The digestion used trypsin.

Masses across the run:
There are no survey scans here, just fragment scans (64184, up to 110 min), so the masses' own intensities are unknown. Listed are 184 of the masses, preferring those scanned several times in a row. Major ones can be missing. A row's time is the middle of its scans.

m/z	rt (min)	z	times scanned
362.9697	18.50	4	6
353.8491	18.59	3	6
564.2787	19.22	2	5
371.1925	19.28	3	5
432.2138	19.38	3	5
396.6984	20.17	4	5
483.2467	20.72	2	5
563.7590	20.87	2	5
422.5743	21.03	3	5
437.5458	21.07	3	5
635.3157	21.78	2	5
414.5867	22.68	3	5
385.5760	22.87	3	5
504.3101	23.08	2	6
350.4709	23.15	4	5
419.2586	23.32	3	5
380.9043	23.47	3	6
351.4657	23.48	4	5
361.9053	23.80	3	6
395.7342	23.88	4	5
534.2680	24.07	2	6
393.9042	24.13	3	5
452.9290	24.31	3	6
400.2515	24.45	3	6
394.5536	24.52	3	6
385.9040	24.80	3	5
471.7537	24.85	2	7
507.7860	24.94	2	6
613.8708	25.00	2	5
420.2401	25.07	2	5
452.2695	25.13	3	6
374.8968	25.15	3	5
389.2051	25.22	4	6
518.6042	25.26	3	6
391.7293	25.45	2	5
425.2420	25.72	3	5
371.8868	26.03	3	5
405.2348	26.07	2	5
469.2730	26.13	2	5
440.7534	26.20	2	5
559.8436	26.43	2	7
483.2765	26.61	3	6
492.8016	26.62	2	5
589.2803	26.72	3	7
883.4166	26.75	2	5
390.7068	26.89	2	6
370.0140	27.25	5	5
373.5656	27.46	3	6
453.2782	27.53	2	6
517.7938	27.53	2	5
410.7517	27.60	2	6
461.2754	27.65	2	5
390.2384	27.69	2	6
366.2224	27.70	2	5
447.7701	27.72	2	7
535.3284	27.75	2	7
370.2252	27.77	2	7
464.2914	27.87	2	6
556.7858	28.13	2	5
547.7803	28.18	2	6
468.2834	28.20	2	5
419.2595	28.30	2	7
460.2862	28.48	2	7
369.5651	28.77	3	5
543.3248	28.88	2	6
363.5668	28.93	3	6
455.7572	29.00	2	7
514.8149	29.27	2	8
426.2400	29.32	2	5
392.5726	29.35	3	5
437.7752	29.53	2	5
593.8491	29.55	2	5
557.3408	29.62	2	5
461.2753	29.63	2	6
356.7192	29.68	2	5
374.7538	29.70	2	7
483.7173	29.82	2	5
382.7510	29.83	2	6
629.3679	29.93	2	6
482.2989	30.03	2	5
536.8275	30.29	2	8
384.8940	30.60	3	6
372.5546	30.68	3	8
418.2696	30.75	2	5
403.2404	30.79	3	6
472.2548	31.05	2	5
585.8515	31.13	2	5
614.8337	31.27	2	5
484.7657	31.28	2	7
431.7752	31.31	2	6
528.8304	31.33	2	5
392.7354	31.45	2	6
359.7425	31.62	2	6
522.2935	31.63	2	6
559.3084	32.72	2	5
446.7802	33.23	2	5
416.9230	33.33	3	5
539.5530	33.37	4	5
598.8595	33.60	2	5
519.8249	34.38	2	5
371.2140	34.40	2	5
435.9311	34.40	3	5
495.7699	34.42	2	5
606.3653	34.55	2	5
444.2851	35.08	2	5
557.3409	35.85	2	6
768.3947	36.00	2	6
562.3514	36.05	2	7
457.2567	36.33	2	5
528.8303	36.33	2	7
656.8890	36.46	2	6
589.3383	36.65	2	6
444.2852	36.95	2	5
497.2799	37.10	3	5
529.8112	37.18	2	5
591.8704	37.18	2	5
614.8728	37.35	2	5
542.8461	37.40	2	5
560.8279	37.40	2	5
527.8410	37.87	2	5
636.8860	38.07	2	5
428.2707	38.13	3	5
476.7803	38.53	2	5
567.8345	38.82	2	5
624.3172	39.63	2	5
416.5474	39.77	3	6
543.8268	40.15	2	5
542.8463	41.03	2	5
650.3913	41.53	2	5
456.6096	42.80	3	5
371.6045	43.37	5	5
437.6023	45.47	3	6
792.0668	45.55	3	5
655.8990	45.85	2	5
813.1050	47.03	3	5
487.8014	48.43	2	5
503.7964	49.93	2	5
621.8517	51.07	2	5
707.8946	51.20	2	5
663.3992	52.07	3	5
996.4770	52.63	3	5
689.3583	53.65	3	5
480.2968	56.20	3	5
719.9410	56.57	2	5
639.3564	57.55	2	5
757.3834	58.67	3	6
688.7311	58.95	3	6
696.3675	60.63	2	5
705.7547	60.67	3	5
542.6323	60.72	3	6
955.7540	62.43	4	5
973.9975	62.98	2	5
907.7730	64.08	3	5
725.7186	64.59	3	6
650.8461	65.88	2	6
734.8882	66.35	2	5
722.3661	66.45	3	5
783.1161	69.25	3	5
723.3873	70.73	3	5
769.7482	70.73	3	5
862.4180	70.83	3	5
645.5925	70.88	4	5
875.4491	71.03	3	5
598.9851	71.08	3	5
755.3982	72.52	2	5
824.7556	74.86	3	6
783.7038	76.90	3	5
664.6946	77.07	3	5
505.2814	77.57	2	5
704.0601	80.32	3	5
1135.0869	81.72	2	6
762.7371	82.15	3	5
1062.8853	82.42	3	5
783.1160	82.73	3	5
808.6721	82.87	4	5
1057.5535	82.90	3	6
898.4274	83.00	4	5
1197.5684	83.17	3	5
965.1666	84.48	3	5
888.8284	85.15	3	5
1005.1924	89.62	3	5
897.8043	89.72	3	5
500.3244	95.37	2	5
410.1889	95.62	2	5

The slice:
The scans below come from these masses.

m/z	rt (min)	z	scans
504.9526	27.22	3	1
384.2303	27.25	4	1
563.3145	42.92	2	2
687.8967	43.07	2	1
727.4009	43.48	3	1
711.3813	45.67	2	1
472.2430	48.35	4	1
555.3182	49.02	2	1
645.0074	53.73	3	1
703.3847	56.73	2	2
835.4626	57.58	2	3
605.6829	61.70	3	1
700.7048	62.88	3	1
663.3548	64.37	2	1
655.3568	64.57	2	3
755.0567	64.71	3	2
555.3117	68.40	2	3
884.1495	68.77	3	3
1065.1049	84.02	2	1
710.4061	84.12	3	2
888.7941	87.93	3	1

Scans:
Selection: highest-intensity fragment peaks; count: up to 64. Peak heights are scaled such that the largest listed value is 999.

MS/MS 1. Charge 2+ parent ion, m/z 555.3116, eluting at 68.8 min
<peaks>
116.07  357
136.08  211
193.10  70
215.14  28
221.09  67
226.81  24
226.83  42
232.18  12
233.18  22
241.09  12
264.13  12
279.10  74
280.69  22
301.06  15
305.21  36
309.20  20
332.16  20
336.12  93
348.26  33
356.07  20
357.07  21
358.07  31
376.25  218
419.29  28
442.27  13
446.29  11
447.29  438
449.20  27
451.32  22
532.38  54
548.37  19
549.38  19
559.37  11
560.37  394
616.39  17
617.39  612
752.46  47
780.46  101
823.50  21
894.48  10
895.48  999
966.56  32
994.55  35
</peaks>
Leading candidate: [TMTpro]-AALGYDVP - near certain, 99%
Peak labels:
116.07,y_1
136.08,imm. Y
193.10,internal GY-CO
215.14,y_2
221.09,internal GY
279.10,internal YD
305.21,intact tag
336.12,internal GYD
348.26,a_1
376.25,b_1
419.29,a_2
447.29,b_2
449.20,internal LGYD
532.38,a_3
560.37,b_3
617.39,b_4
752.46,a_5
780.46,b_5
895.48,b_6
966.56,a_7
994.55,b_7

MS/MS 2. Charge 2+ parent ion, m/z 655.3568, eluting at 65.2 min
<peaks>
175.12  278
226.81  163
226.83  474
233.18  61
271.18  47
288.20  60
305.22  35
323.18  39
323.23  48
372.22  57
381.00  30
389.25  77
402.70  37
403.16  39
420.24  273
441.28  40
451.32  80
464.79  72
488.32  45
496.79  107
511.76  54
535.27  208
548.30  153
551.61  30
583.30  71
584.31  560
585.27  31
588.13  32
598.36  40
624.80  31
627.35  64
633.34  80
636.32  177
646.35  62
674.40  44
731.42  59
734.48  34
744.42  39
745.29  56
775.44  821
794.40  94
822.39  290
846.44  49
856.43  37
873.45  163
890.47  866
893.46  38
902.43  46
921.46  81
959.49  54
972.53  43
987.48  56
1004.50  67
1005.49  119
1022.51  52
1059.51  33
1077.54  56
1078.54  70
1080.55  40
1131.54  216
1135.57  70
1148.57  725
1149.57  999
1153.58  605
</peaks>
Leading candidate: [TMTpro]-DDTWVTLR - near certain, 99%
Peak labels:
175.12,y_1
271.18,y_2-NH3
288.20,y_2
305.22,intact tag
372.22,y_3-NH3
389.25,y_3
403.16,internal DTW
420.24,b_1
488.32,y_4
535.27,b_2
636.32,b_3
646.35,parent-H2O^2
674.40,y_5
775.44,y_6
794.40,a_4
822.39,b_4
890.47,y_7
921.46,b_5
1004.50,b_6-H2O
1022.51,b_6

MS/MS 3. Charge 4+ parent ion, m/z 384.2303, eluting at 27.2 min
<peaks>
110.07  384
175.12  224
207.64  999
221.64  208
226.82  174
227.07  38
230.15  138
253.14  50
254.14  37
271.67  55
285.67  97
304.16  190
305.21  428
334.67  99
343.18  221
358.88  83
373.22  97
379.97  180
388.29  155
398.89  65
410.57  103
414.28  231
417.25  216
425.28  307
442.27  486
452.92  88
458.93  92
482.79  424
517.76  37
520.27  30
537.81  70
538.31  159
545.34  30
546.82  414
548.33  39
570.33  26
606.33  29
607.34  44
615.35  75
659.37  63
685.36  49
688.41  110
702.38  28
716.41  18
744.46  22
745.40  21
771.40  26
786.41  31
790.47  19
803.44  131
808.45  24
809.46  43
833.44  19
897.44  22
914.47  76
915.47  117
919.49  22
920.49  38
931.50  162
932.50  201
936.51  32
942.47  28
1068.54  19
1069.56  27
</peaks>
Leading candidate: [TMTpro]-HQDK[TMTpro]IER - near certain, 99%
Peak labels:
110.07,imm. H
175.12,y_1
221.64,b_1^2
285.67,b_2^2
304.16,y_2
305.21,intact tag
334.67,b_3-NH3^2
343.18,b_3^2
373.22,b_4^3
379.97,parent-NH3^4
414.28,a_1
417.25,y_3
425.28,y_4^2
442.27,b_1
482.79,y_5^2
537.81,y_6-H2O^2
538.31,y_6-NH3^2
546.82,y_6^2
548.33,internal DK[TMTpro]
570.33,b_2
685.36,b_3
790.47,internal DK[TMTpro]IE

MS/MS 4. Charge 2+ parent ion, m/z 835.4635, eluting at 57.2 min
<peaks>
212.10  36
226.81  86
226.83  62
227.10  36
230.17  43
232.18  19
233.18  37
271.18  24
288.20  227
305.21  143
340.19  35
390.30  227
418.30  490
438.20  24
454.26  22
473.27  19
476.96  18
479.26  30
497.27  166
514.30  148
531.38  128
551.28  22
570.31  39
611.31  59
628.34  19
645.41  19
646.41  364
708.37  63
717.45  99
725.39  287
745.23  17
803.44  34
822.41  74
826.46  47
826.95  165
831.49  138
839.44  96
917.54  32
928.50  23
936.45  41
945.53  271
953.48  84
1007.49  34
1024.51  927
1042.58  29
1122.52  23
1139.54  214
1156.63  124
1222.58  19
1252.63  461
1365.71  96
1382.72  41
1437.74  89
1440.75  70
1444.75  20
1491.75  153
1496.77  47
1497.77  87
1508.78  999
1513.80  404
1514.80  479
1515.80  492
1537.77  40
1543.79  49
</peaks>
Leading candidate: [TMTpro]-IIDANNPNPELR - near certain, 99%
Peak labels:
212.10,internal NP
227.10,internal PE
271.18,y_2-NH3
288.20,y_2
305.21,intact tag
340.19,internal PEL
390.30,a_1
418.30,b_1
438.20,internal PNPE
497.27,y_4-NH3
514.30,y_4
531.38,b_2
551.28,internal PNPEL
611.31,y_5-NH3
628.34,y_5
646.41,b_3
708.37,y_6-NH3
717.45,b_4
725.39,y_6
822.41,y_7-NH3
826.46,parent-H2O^2
826.95,parent-NH3^2
831.49,b_5
839.44,y_7
917.54,a_6
928.50,b_6-NH3
936.45,y_8-NH3
945.53,b_6
953.48,y_8
1007.49,y_9-NH3
1024.51,y_9
1042.58,b_7
1122.52,y_10-NH3
1139.54,y_10
1156.63,b_8
1252.63,y_11
1382.72,b_10

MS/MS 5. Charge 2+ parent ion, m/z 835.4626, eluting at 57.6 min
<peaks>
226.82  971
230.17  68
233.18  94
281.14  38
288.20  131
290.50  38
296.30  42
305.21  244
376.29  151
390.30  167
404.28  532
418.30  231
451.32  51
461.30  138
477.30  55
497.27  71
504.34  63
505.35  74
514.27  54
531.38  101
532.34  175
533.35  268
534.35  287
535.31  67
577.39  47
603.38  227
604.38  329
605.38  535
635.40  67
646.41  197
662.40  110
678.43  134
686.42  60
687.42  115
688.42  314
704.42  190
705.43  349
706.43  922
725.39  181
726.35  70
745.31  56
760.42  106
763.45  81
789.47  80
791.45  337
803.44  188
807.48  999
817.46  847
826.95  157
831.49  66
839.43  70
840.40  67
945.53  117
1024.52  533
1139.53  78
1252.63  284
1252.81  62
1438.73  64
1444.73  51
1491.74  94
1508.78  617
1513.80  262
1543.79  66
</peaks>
The same precursor as scan 4 and at about the same time. Shared peaks include scan 4's b_5, b_6, y_2, y_6, y_7, y_9, y_10 and y_11.
Leading candidate: [TMTpro]-IIDANNPNPELR - near certain, 99%
Peak labels:
288.20,y_2
305.21,intact tag
390.30,a_1
418.30,b_1
497.27,y_4-NH3
531.38,b_2
646.41,b_3
725.39,y_6
826.95,parent-NH3^2
831.49,b_5
839.43,y_7
945.53,b_6
1024.52,y_9
1139.53,y_10
1252.63,y_11

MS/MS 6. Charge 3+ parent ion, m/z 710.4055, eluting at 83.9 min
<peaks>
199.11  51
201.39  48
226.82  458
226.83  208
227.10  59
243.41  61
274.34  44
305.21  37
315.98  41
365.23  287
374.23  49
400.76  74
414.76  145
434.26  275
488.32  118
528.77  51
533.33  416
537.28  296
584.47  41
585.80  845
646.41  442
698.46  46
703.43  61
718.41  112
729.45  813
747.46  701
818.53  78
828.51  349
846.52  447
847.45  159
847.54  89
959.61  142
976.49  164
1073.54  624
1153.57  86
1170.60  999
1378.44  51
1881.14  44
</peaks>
Leading candidate: [TMTpro]-EVLTVLPPEETESLIR - near certain, 99%
Peak labels:
199.11,internal PE-CO
227.10,internal PE
305.21,intact tag
434.26,b_1
488.32,y_4
533.33,b_2
537.28,y_9^2
585.80,y_10^2
646.41,b_3
718.41,y_6
729.45,b_4-H2O
747.46,b_4
818.53,a_5
828.51,b_5-H2O
846.52,b_5
847.45,y_7
959.61,b_6
976.49,y_8
1073.54,y_9
1153.57,y_10-NH3
1170.60,y_10

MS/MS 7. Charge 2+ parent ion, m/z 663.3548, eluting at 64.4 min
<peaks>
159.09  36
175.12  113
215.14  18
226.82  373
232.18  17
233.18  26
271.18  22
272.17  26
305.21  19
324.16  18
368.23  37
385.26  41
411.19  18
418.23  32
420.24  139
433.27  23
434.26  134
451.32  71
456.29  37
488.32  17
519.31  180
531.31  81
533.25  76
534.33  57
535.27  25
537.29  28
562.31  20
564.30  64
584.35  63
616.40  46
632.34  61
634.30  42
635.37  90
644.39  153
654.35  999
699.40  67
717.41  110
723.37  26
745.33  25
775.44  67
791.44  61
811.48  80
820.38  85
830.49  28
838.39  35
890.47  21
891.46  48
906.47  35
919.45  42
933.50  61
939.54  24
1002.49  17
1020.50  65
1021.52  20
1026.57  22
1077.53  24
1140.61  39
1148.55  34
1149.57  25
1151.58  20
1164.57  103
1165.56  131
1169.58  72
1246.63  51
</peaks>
Leading candidate: none found

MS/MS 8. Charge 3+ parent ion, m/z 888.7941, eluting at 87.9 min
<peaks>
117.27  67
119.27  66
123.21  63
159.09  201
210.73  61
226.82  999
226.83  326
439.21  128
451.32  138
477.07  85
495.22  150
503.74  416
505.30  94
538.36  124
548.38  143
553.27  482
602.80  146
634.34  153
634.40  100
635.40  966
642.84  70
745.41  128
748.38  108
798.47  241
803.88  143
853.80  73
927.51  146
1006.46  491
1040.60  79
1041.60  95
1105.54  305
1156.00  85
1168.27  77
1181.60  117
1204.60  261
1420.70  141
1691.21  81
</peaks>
Leading candidate: [TMTpro]-AEENEEVVFSWIEYPSK[TMTpro] - near certain, 99%
Peak labels:
159.09,imm. W
451.32,y_1
505.30,b_2
538.36,y_2
634.34,b_3
635.40,y_3
748.38,b_4
798.47,y_4
927.51,y_5
1006.46,b_6
1040.60,y_6
1041.60,y_6 isotope
1105.54,b_7
1204.60,b_8
1420.70,b_10-H2O

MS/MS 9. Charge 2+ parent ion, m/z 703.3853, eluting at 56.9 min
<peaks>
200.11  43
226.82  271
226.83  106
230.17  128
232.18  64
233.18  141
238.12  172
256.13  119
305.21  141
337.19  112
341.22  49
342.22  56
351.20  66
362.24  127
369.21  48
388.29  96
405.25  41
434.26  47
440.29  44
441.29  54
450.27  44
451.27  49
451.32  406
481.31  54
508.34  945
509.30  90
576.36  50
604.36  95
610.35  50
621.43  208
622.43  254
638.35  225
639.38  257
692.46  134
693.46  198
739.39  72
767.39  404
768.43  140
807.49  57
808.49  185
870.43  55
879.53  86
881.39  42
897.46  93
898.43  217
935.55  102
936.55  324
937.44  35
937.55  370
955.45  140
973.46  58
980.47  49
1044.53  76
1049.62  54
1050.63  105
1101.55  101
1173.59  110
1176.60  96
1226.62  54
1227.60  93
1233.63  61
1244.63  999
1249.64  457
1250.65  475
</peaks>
Leading candidate: [TMTpro]-GFEEMGK[TMTpro] - near certain, 99%
Peak labels:
305.21,intact tag
362.24,b_1
451.32,y_1
481.31,a_2
508.34,y_2
509.30,b_2
610.35,a_3
638.35,b_3
639.38,y_3
739.39,a_4
767.39,b_4
768.43,y_4
870.43,a_5
897.46,y_5
898.43,b_5
937.44,b_6-H2O
955.45,b_6
1044.53,y_6

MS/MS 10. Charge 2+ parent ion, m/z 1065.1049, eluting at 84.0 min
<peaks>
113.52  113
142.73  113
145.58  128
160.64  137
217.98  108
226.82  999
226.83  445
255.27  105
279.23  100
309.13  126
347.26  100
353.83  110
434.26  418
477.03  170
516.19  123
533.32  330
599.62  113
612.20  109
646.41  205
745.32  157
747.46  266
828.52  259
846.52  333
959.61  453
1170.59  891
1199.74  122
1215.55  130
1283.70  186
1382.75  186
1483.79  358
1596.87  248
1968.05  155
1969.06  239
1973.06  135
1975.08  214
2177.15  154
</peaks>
The same neutral mass as scan 6, in a different charge state and at about the same time. The peaks in common include that scan's b_1, b_2, b_3, b_4, b_5, b_6 and y_10.
Leading candidate: [TMTpro]-EVLTVLPPEETESLIR - very likely, 90%
Peak labels:
434.26,b_1
533.32,b_2
646.41,b_3
747.46,b_4
828.52,b_5-H2O
846.52,b_5
959.61,b_6
1170.59,y_10
1283.70,y_11
1382.75,y_12
1483.79,y_13
1596.87,y_14

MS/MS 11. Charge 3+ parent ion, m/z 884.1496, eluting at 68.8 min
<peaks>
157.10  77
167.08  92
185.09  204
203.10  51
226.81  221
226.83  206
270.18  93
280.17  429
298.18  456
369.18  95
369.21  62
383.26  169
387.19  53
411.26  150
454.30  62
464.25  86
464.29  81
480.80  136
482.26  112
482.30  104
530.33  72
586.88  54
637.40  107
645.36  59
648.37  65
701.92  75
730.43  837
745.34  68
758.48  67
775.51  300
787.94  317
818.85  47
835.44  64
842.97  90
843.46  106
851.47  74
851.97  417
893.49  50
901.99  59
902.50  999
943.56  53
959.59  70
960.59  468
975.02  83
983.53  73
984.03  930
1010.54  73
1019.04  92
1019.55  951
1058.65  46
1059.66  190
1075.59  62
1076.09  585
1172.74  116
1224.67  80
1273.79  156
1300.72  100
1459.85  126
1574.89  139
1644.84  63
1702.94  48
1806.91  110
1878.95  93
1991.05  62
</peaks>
Leading candidate: TTPSIIAYTQDGETLVGQPAK[TMTpro]R - near certain, 99%
Peak labels:
157.10,internal VG
185.09,b_2-H2O
203.10,b_2
270.18,internal LVG
280.17,internal PSI-H2O
298.18,internal PSI
369.18,b_4-H2O
387.19,b_4
411.26,internal PSII
480.80,y_6^2
482.26,b_5-H2O
482.30,internal PSIIA
530.33,y_7^2
586.88,y_8^2
637.40,y_9^2
645.36,internal PSIIAY
701.92,y_10^2
730.43,y_11^2
758.48,y_4-NH3
775.51,y_4
787.94,y_12^2
842.97,y_13-H2O^2
843.46,y_13-NH3^2
851.97,y_13^2
893.49,y_14-H2O^2
902.50,y_14^2
943.56,y_6-NH3
960.59,y_6
975.02,y_15-H2O^2
984.03,y_15^2
1010.54,y_16-H2O^2
1019.55,y_16^2
1059.66,y_7
1076.09,y_17^2
1172.74,y_8
1224.67,y_20^2
1273.79,y_9
1459.85,y_11
1574.89,y_12
1702.94,y_13

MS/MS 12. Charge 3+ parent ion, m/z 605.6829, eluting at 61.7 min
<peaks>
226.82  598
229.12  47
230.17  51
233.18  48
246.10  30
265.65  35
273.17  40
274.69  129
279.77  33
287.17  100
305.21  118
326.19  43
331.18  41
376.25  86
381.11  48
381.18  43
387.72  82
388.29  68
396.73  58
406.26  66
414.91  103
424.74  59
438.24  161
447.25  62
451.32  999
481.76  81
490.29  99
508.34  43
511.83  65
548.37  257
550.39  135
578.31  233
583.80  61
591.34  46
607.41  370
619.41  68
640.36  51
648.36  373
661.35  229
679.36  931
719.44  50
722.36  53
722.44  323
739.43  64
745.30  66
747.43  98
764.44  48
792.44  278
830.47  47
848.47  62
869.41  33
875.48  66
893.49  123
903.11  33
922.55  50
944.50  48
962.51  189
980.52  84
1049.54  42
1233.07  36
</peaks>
Leading candidate: [TMTpro]-TGDTITSIN[Deamidated]GVK[TMTpro] - very likely, 90%
Peak labels:
229.12,internal IN[Deamidated]
305.21,intact tag
406.26,b_1
451.32,y_1
550.39,y_2
578.31,b_3
607.41,y_3
661.35,b_4-H2O
679.36,b_4
722.44,y_4
764.44,a_5
792.44,b_5
875.48,b_6-H2O
893.49,b_6
922.55,y_6
962.51,b_7-H2O
980.52,b_7

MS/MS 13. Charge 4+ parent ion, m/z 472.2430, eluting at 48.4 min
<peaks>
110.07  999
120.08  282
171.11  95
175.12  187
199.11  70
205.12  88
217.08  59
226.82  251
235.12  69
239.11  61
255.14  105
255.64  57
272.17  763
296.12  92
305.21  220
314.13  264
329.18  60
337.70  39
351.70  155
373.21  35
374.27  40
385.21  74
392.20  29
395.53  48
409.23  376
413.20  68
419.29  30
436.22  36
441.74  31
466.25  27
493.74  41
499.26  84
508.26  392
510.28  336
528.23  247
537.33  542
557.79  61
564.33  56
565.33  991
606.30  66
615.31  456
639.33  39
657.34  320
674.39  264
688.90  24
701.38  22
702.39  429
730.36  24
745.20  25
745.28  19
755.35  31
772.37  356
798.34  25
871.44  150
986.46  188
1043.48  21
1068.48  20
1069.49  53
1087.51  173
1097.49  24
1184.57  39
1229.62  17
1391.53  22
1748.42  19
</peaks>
Leading candidate: [TMTpro]-PYHPTDVDFTHPR - near certain, 99%
Peak labels:
110.07,imm. H
120.08,imm. F
171.11,internal PT-CO
175.12,y_1
199.11,internal PT
205.12,y_3^2
217.08,internal TD
235.12,internal HP
239.11,internal TH
255.14,y_2-NH3
255.64,y_4^2
272.17,y_2
296.12,internal PTD-H2O
305.21,intact tag
314.13,internal PTD
329.18,y_5^2
351.70,b_3^2
374.27,a_1
392.20,y_3-NH3
395.53,y_10^3
409.23,y_3
413.20,internal PTDV
436.22,y_7^2
441.74,b_5-H2O^2
493.74,y_8^2
499.26,b_6-H2O^2
508.26,b_6^2
510.28,y_4
528.23,internal PTDVD
537.33,a_2
557.79,b_7^2
565.33,b_2
606.30,b_8-H2O^2
615.31,b_8^2
639.33,y_5-H2O
657.34,y_5
674.39,a_3
702.39,b_3
730.36,b_10-H2O^2
755.35,y_6-NH3
772.37,y_6
871.44,y_7
986.46,y_8
1087.51,y_9
1184.57,y_10
1229.62,b_8

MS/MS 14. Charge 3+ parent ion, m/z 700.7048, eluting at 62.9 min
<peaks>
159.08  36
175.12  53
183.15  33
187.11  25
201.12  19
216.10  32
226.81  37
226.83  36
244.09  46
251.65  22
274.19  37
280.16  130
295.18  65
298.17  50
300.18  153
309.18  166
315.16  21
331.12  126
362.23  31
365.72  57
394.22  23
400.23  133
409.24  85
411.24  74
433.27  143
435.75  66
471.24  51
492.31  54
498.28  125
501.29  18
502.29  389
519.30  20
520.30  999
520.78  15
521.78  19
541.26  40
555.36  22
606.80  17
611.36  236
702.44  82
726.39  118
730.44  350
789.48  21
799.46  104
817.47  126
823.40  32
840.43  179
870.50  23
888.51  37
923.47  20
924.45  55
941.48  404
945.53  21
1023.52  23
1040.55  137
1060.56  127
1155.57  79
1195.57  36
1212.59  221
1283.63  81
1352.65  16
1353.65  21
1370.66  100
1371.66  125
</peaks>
Leading candidate: [TMTpro]-GASPLSAGDVTNDLSHVR - near certain, 99%
Peak labels:
159.08,internal AS
175.12,y_1
201.12,internal LS
216.10,internal TN
244.09,internal AGD
274.19,y_2
280.16,internal SPL-H2O
298.17,internal SPL
315.16,internal VTN
331.12,internal TND
362.23,b_1
394.22,y_3-NH3
411.24,y_3
433.27,b_2
471.24,y_8^2
492.31,a_3
498.28,y_4
502.29,b_3-H2O
520.30,b_3
520.78,y_9^2
541.26,internal PLSAGD
606.80,y_11^2
611.36,y_5
702.44,a_5
726.39,y_6
730.44,b_5
789.48,a_6
799.46,b_6-H2O
817.47,b_6
823.40,y_7-NH3
840.43,y_7
870.50,b_7-H2O
888.51,b_7
923.47,y_8-H2O
924.45,y_8-NH3
941.48,y_8
945.53,b_8
1023.52,y_9-NH3
1040.55,y_9
1060.56,b_9
1155.57,y_10
1195.57,y_11-NH3
1212.59,y_11
1283.63,y_12
1352.65,y_13-H2O
1353.65,y_13-H2O isotope
1370.66,y_13
1371.66,y_13 isotope

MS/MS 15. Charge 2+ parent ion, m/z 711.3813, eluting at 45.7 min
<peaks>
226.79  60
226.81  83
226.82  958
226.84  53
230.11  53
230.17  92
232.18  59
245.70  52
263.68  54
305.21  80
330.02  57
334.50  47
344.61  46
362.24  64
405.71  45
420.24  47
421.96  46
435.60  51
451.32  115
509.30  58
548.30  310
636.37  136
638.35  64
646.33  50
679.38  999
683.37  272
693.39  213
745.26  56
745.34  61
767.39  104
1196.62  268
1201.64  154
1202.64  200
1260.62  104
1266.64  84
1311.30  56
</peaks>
Relative to scan 9, the neutral mass is about 15.99 Da heavier. The peaks in common include scan 9's b_1, b_2, b_3, b_4 and y_1.
Leading candidate: [TMTpro]-GFEEM[Oxidation]GK[TMTpro] - very likely, 90%
Peak labels:
305.21,intact tag
362.24,b_1
451.32,y_1
509.30,b_2
638.35,b_3
679.38,parent-CH4SO^2
767.39,b_4

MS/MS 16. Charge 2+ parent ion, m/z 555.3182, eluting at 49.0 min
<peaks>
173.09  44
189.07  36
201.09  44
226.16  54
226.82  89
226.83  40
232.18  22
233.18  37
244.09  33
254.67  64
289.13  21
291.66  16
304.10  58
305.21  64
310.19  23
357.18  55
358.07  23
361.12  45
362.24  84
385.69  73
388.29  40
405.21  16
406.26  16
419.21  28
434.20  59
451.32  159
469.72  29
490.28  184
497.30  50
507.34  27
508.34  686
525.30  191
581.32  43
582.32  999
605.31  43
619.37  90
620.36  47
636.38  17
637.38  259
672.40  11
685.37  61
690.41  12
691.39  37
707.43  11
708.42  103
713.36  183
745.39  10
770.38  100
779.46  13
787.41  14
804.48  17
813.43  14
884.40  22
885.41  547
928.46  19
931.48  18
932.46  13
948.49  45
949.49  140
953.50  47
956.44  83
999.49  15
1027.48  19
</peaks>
Leading candidate: [TMTpro]-TVDALMR - very likely, 90%
Peak labels:
289.13,y_2-NH3
305.21,intact tag
406.26,b_1
490.28,y_4
605.31,y_5
620.36,b_3
691.39,b_4
804.48,b_5
Likely interfering peptide: [TMTpro]-GYGMGDAAEGK[TMTpro] (3+, m/z 555.29): y_1 451.32, y_2 508.34, b_2 525.30, b_3 582.32, y_3 637.38, y_4 708.42, b_4 713.36, b_5 770.38, y_5 779.46, b_6 885.41, b_7 956.44, b_8 1027.48

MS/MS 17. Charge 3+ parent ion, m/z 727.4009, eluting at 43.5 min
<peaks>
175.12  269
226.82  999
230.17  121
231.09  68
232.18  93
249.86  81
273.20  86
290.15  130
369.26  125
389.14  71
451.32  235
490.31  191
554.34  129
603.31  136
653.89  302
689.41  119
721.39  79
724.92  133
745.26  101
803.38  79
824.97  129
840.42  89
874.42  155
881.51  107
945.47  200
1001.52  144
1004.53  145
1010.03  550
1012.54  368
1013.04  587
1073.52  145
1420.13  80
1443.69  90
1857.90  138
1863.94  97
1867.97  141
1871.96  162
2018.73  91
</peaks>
Leading candidate: [TMTpro]-K[TMTpro]NQQQAAAEAIEDR - near certain, 99%
Peak labels:
175.12,y_1
290.15,y_2
369.26,b_1^2
490.31,b_3^2
554.34,b_4^2
603.31,y_5
653.89,b_6^2
689.41,b_7^2
721.39,parent-H2O^3
724.92,b_8^2
803.38,y_7
824.97,b_10^2
874.42,y_8
881.51,b_11^2
945.47,y_9
1073.52,y_10
1443.69,y_13

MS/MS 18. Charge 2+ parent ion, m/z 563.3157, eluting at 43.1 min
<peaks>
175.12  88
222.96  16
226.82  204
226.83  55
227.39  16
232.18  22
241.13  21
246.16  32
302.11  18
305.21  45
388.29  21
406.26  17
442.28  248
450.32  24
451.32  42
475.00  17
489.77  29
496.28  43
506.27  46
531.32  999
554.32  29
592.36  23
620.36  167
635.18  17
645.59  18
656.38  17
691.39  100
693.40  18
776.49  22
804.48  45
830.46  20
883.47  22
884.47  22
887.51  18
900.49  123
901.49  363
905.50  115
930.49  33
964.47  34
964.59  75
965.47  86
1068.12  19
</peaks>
Compared with scan 16, the neutral mass is about 15.99 Da heavier. Shared peaks include that scan's b_1, b_3, b_4 and b_5. Shifted by that mass: that scan's y_4 to 506.27.
Leading candidate: [TMTpro]-TVDALM[Oxidation]R - near certain, 98%
Peak labels:
175.12,y_1
305.21,intact tag
406.26,b_1
442.28,y_4-CH4SO
506.27,y_4
531.32,parent-CH4SO^2
592.36,a_3
620.36,b_3
656.38,y_6-CH4SO
691.39,b_4
776.49,a_5
804.48,b_5
887.51,b_6-CH4SO

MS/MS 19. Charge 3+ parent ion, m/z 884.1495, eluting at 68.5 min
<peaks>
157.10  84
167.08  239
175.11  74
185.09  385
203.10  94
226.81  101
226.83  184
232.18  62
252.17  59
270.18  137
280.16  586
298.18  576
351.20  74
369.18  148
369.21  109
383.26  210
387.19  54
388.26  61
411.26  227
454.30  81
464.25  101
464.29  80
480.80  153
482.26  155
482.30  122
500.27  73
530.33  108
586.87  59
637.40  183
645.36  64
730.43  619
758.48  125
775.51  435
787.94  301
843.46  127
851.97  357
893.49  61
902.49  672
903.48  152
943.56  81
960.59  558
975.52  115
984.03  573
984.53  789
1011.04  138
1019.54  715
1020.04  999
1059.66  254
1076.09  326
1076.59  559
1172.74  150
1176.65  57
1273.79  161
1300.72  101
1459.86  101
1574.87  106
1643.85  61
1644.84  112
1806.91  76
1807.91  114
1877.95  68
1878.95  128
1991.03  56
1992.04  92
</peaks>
Same precursor as scan 11 and at about the same time. Recurring here: that scan's y_11^2, y_12, y_12^2, y_13^2, y_14^2, y_15^2, y_16^2 and y_17^2.
Leading candidate: TTPSIIAYTQDGETLVGQPAK[TMTpro]R - near certain, 99%
Peak labels:
157.10,internal VG
175.11,a_2
185.09,b_2-H2O
203.10,b_2
270.18,internal LVG
280.16,internal PSI-H2O
298.18,internal PSI
369.18,b_4-H2O
387.19,b_4
388.26,y_4^2
411.26,internal PSII
480.80,y_6^2
482.26,b_5-H2O
482.30,internal PSIIA
500.27,b_5
530.33,y_7^2
586.87,y_8^2
637.40,y_9^2
645.36,internal PSIIAY
730.43,y_11^2
758.48,y_4-NH3
775.51,y_4
787.94,y_12^2
843.46,y_13-NH3^2
851.97,y_13^2
893.49,y_14-H2O^2
902.49,y_14^2
943.56,y_6-NH3
960.59,y_6
975.52,y_15-NH3^2
984.03,y_15^2
984.53,y_15^2 isotope
1011.04,y_16-NH3^2
1019.54,y_16^2
1020.04,y_16^2 isotope
1059.66,y_7
1076.09,y_17^2
1076.59,y_17^2 isotope
1172.74,y_8
1273.79,y_9
1459.86,y_11
1574.87,y_12

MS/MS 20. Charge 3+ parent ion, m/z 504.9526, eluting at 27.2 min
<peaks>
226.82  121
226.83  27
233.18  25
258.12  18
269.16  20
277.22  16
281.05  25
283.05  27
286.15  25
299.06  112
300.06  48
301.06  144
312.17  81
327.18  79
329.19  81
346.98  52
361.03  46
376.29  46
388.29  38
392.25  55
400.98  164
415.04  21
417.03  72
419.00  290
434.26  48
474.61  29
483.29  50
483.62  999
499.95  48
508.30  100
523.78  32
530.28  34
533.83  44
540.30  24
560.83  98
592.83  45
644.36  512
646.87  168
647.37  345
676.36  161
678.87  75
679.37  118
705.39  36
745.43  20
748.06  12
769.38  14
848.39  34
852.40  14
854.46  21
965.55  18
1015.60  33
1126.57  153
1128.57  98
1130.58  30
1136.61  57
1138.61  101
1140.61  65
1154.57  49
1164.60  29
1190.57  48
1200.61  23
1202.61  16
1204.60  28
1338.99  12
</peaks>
Leading candidate: [TMTpro]-EGGGM[Oxidation]K[TMTpro]PGR - very likely, 90%
Peak labels:
312.17,y_3-NH3
329.19,y_3
434.26,b_1
483.29,y_6^2
483.62,parent-CH4SO^3
508.30,y_8-CH4SO^2
540.30,y_8^2
592.83,b_6^2
965.55,y_6
1015.60,y_8-CH4SO

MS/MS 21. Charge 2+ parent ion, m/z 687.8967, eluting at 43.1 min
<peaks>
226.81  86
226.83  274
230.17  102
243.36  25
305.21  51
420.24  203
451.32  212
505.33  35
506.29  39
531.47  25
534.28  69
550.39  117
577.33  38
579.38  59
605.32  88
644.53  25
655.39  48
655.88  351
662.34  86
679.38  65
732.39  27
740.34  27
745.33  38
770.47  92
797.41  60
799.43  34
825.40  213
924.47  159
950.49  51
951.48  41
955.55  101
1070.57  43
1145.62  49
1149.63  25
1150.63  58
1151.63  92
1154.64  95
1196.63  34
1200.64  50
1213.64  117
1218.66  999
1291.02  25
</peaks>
Leading candidate: [TMTpro]-DNAGYVK[TMTpro] - near certain, 99%
Peak labels:
305.21,intact tag
420.24,b_1
451.32,y_1
506.29,a_2
534.28,b_2
550.39,y_2
577.33,a_3
605.32,b_3
662.34,b_4
679.38,parent-NH3^2
770.47,y_4
797.41,a_5
825.40,b_5
924.47,b_6
955.55,y_6

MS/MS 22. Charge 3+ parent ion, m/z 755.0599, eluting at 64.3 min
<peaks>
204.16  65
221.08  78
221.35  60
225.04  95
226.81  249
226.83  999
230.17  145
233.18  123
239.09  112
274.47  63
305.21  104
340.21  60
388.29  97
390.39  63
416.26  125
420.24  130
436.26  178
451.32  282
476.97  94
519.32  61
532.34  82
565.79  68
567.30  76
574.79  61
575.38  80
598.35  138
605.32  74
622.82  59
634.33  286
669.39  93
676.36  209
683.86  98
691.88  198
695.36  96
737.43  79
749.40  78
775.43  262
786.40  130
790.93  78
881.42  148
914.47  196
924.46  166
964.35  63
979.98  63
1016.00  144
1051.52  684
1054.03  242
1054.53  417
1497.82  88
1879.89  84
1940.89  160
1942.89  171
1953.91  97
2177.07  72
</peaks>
Leading candidate: [TMTpro]-MMGAADEEK[TMTpro]FEVAAR - near certain, 99%
Peak labels:
305.21,intact tag
416.26,y_4
436.26,b_1
567.30,b_2
691.88,y_9^2
695.36,b_4
749.40,y_10^2
786.40,b_9^2
881.42,b_6
914.47,y_14^2
924.46,b_11^2

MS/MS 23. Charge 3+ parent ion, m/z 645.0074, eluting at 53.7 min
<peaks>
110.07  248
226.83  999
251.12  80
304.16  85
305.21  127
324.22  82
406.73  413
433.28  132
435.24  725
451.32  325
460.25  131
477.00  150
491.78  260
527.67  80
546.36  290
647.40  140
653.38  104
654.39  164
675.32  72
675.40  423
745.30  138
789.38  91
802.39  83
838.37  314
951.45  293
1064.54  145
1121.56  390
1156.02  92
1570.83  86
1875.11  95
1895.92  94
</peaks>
Leading candidate: [TMTpro]-AGIEHGLLYNQEQ[Deamidated]R - likely, 80%; else [TMTpro]-AGIEHGLLYNQ[Deamidated]EQR - long shot, 10%; else [TMTpro]-AGIEHGLLYN[Deamidated]QEQR - long shot, 10%
Peak labels for the first candidate:
110.07,imm. H
304.16,y_2
305.21,intact tag
406.73,b_5^2
433.28,b_2
435.24,b_6^2
491.78,b_7^2
546.36,b_3
647.40,a_4
675.40,b_4
838.37,y_6
951.45,y_7
1064.54,y_8
1121.56,y_9

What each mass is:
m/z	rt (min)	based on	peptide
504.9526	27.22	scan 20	[TMTpro]-EGGGM[Oxidation]K[TMTpro]PGR
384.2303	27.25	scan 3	[TMTpro]-HQDK[TMTpro]IER
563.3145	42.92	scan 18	[TMTpro]-TVDALM[Oxidation]R
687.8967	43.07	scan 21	[TMTpro]-DNAGYVK[TMTpro]
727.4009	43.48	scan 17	[TMTpro]-K[TMTpro]NQQQAAAEAIEDR
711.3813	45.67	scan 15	[TMTpro]-GFEEM[Oxidation]GK[TMTpro]
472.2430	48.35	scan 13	[TMTpro]-PYHPTDVDFTHPR
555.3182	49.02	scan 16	[TMTpro]-TVDALMR
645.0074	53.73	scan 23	[TMTpro]-AGIEHGLLYNQEQ[Deamidated]R (site uncertain)
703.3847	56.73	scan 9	[TMTpro]-GFEEMGK[TMTpro]
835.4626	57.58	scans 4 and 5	[TMTpro]-IIDANNPNPELR
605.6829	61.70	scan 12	[TMTpro]-TGDTITSIN[Deamidated]GVK[TMTpro]
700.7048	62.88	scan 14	[TMTpro]-GASPLSAGDVTNDLSHVR
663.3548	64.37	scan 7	unknown
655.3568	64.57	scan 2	[TMTpro]-DDTWVTLR
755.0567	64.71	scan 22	[TMTpro]-MMGAADEEK[TMTpro]FEVAAR
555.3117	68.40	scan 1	[TMTpro]-AALGYDVP
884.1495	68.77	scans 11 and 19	TTPSIIAYTQDGETLVGQPAK[TMTpro]R
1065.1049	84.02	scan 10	[TMTpro]-EVLTVLPPEETESLIR
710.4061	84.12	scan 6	[TMTpro]-EVLTVLPPEETESLIR
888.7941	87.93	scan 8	[TMTpro]-AEENEEVVFSWIEYPSK[TMTpro]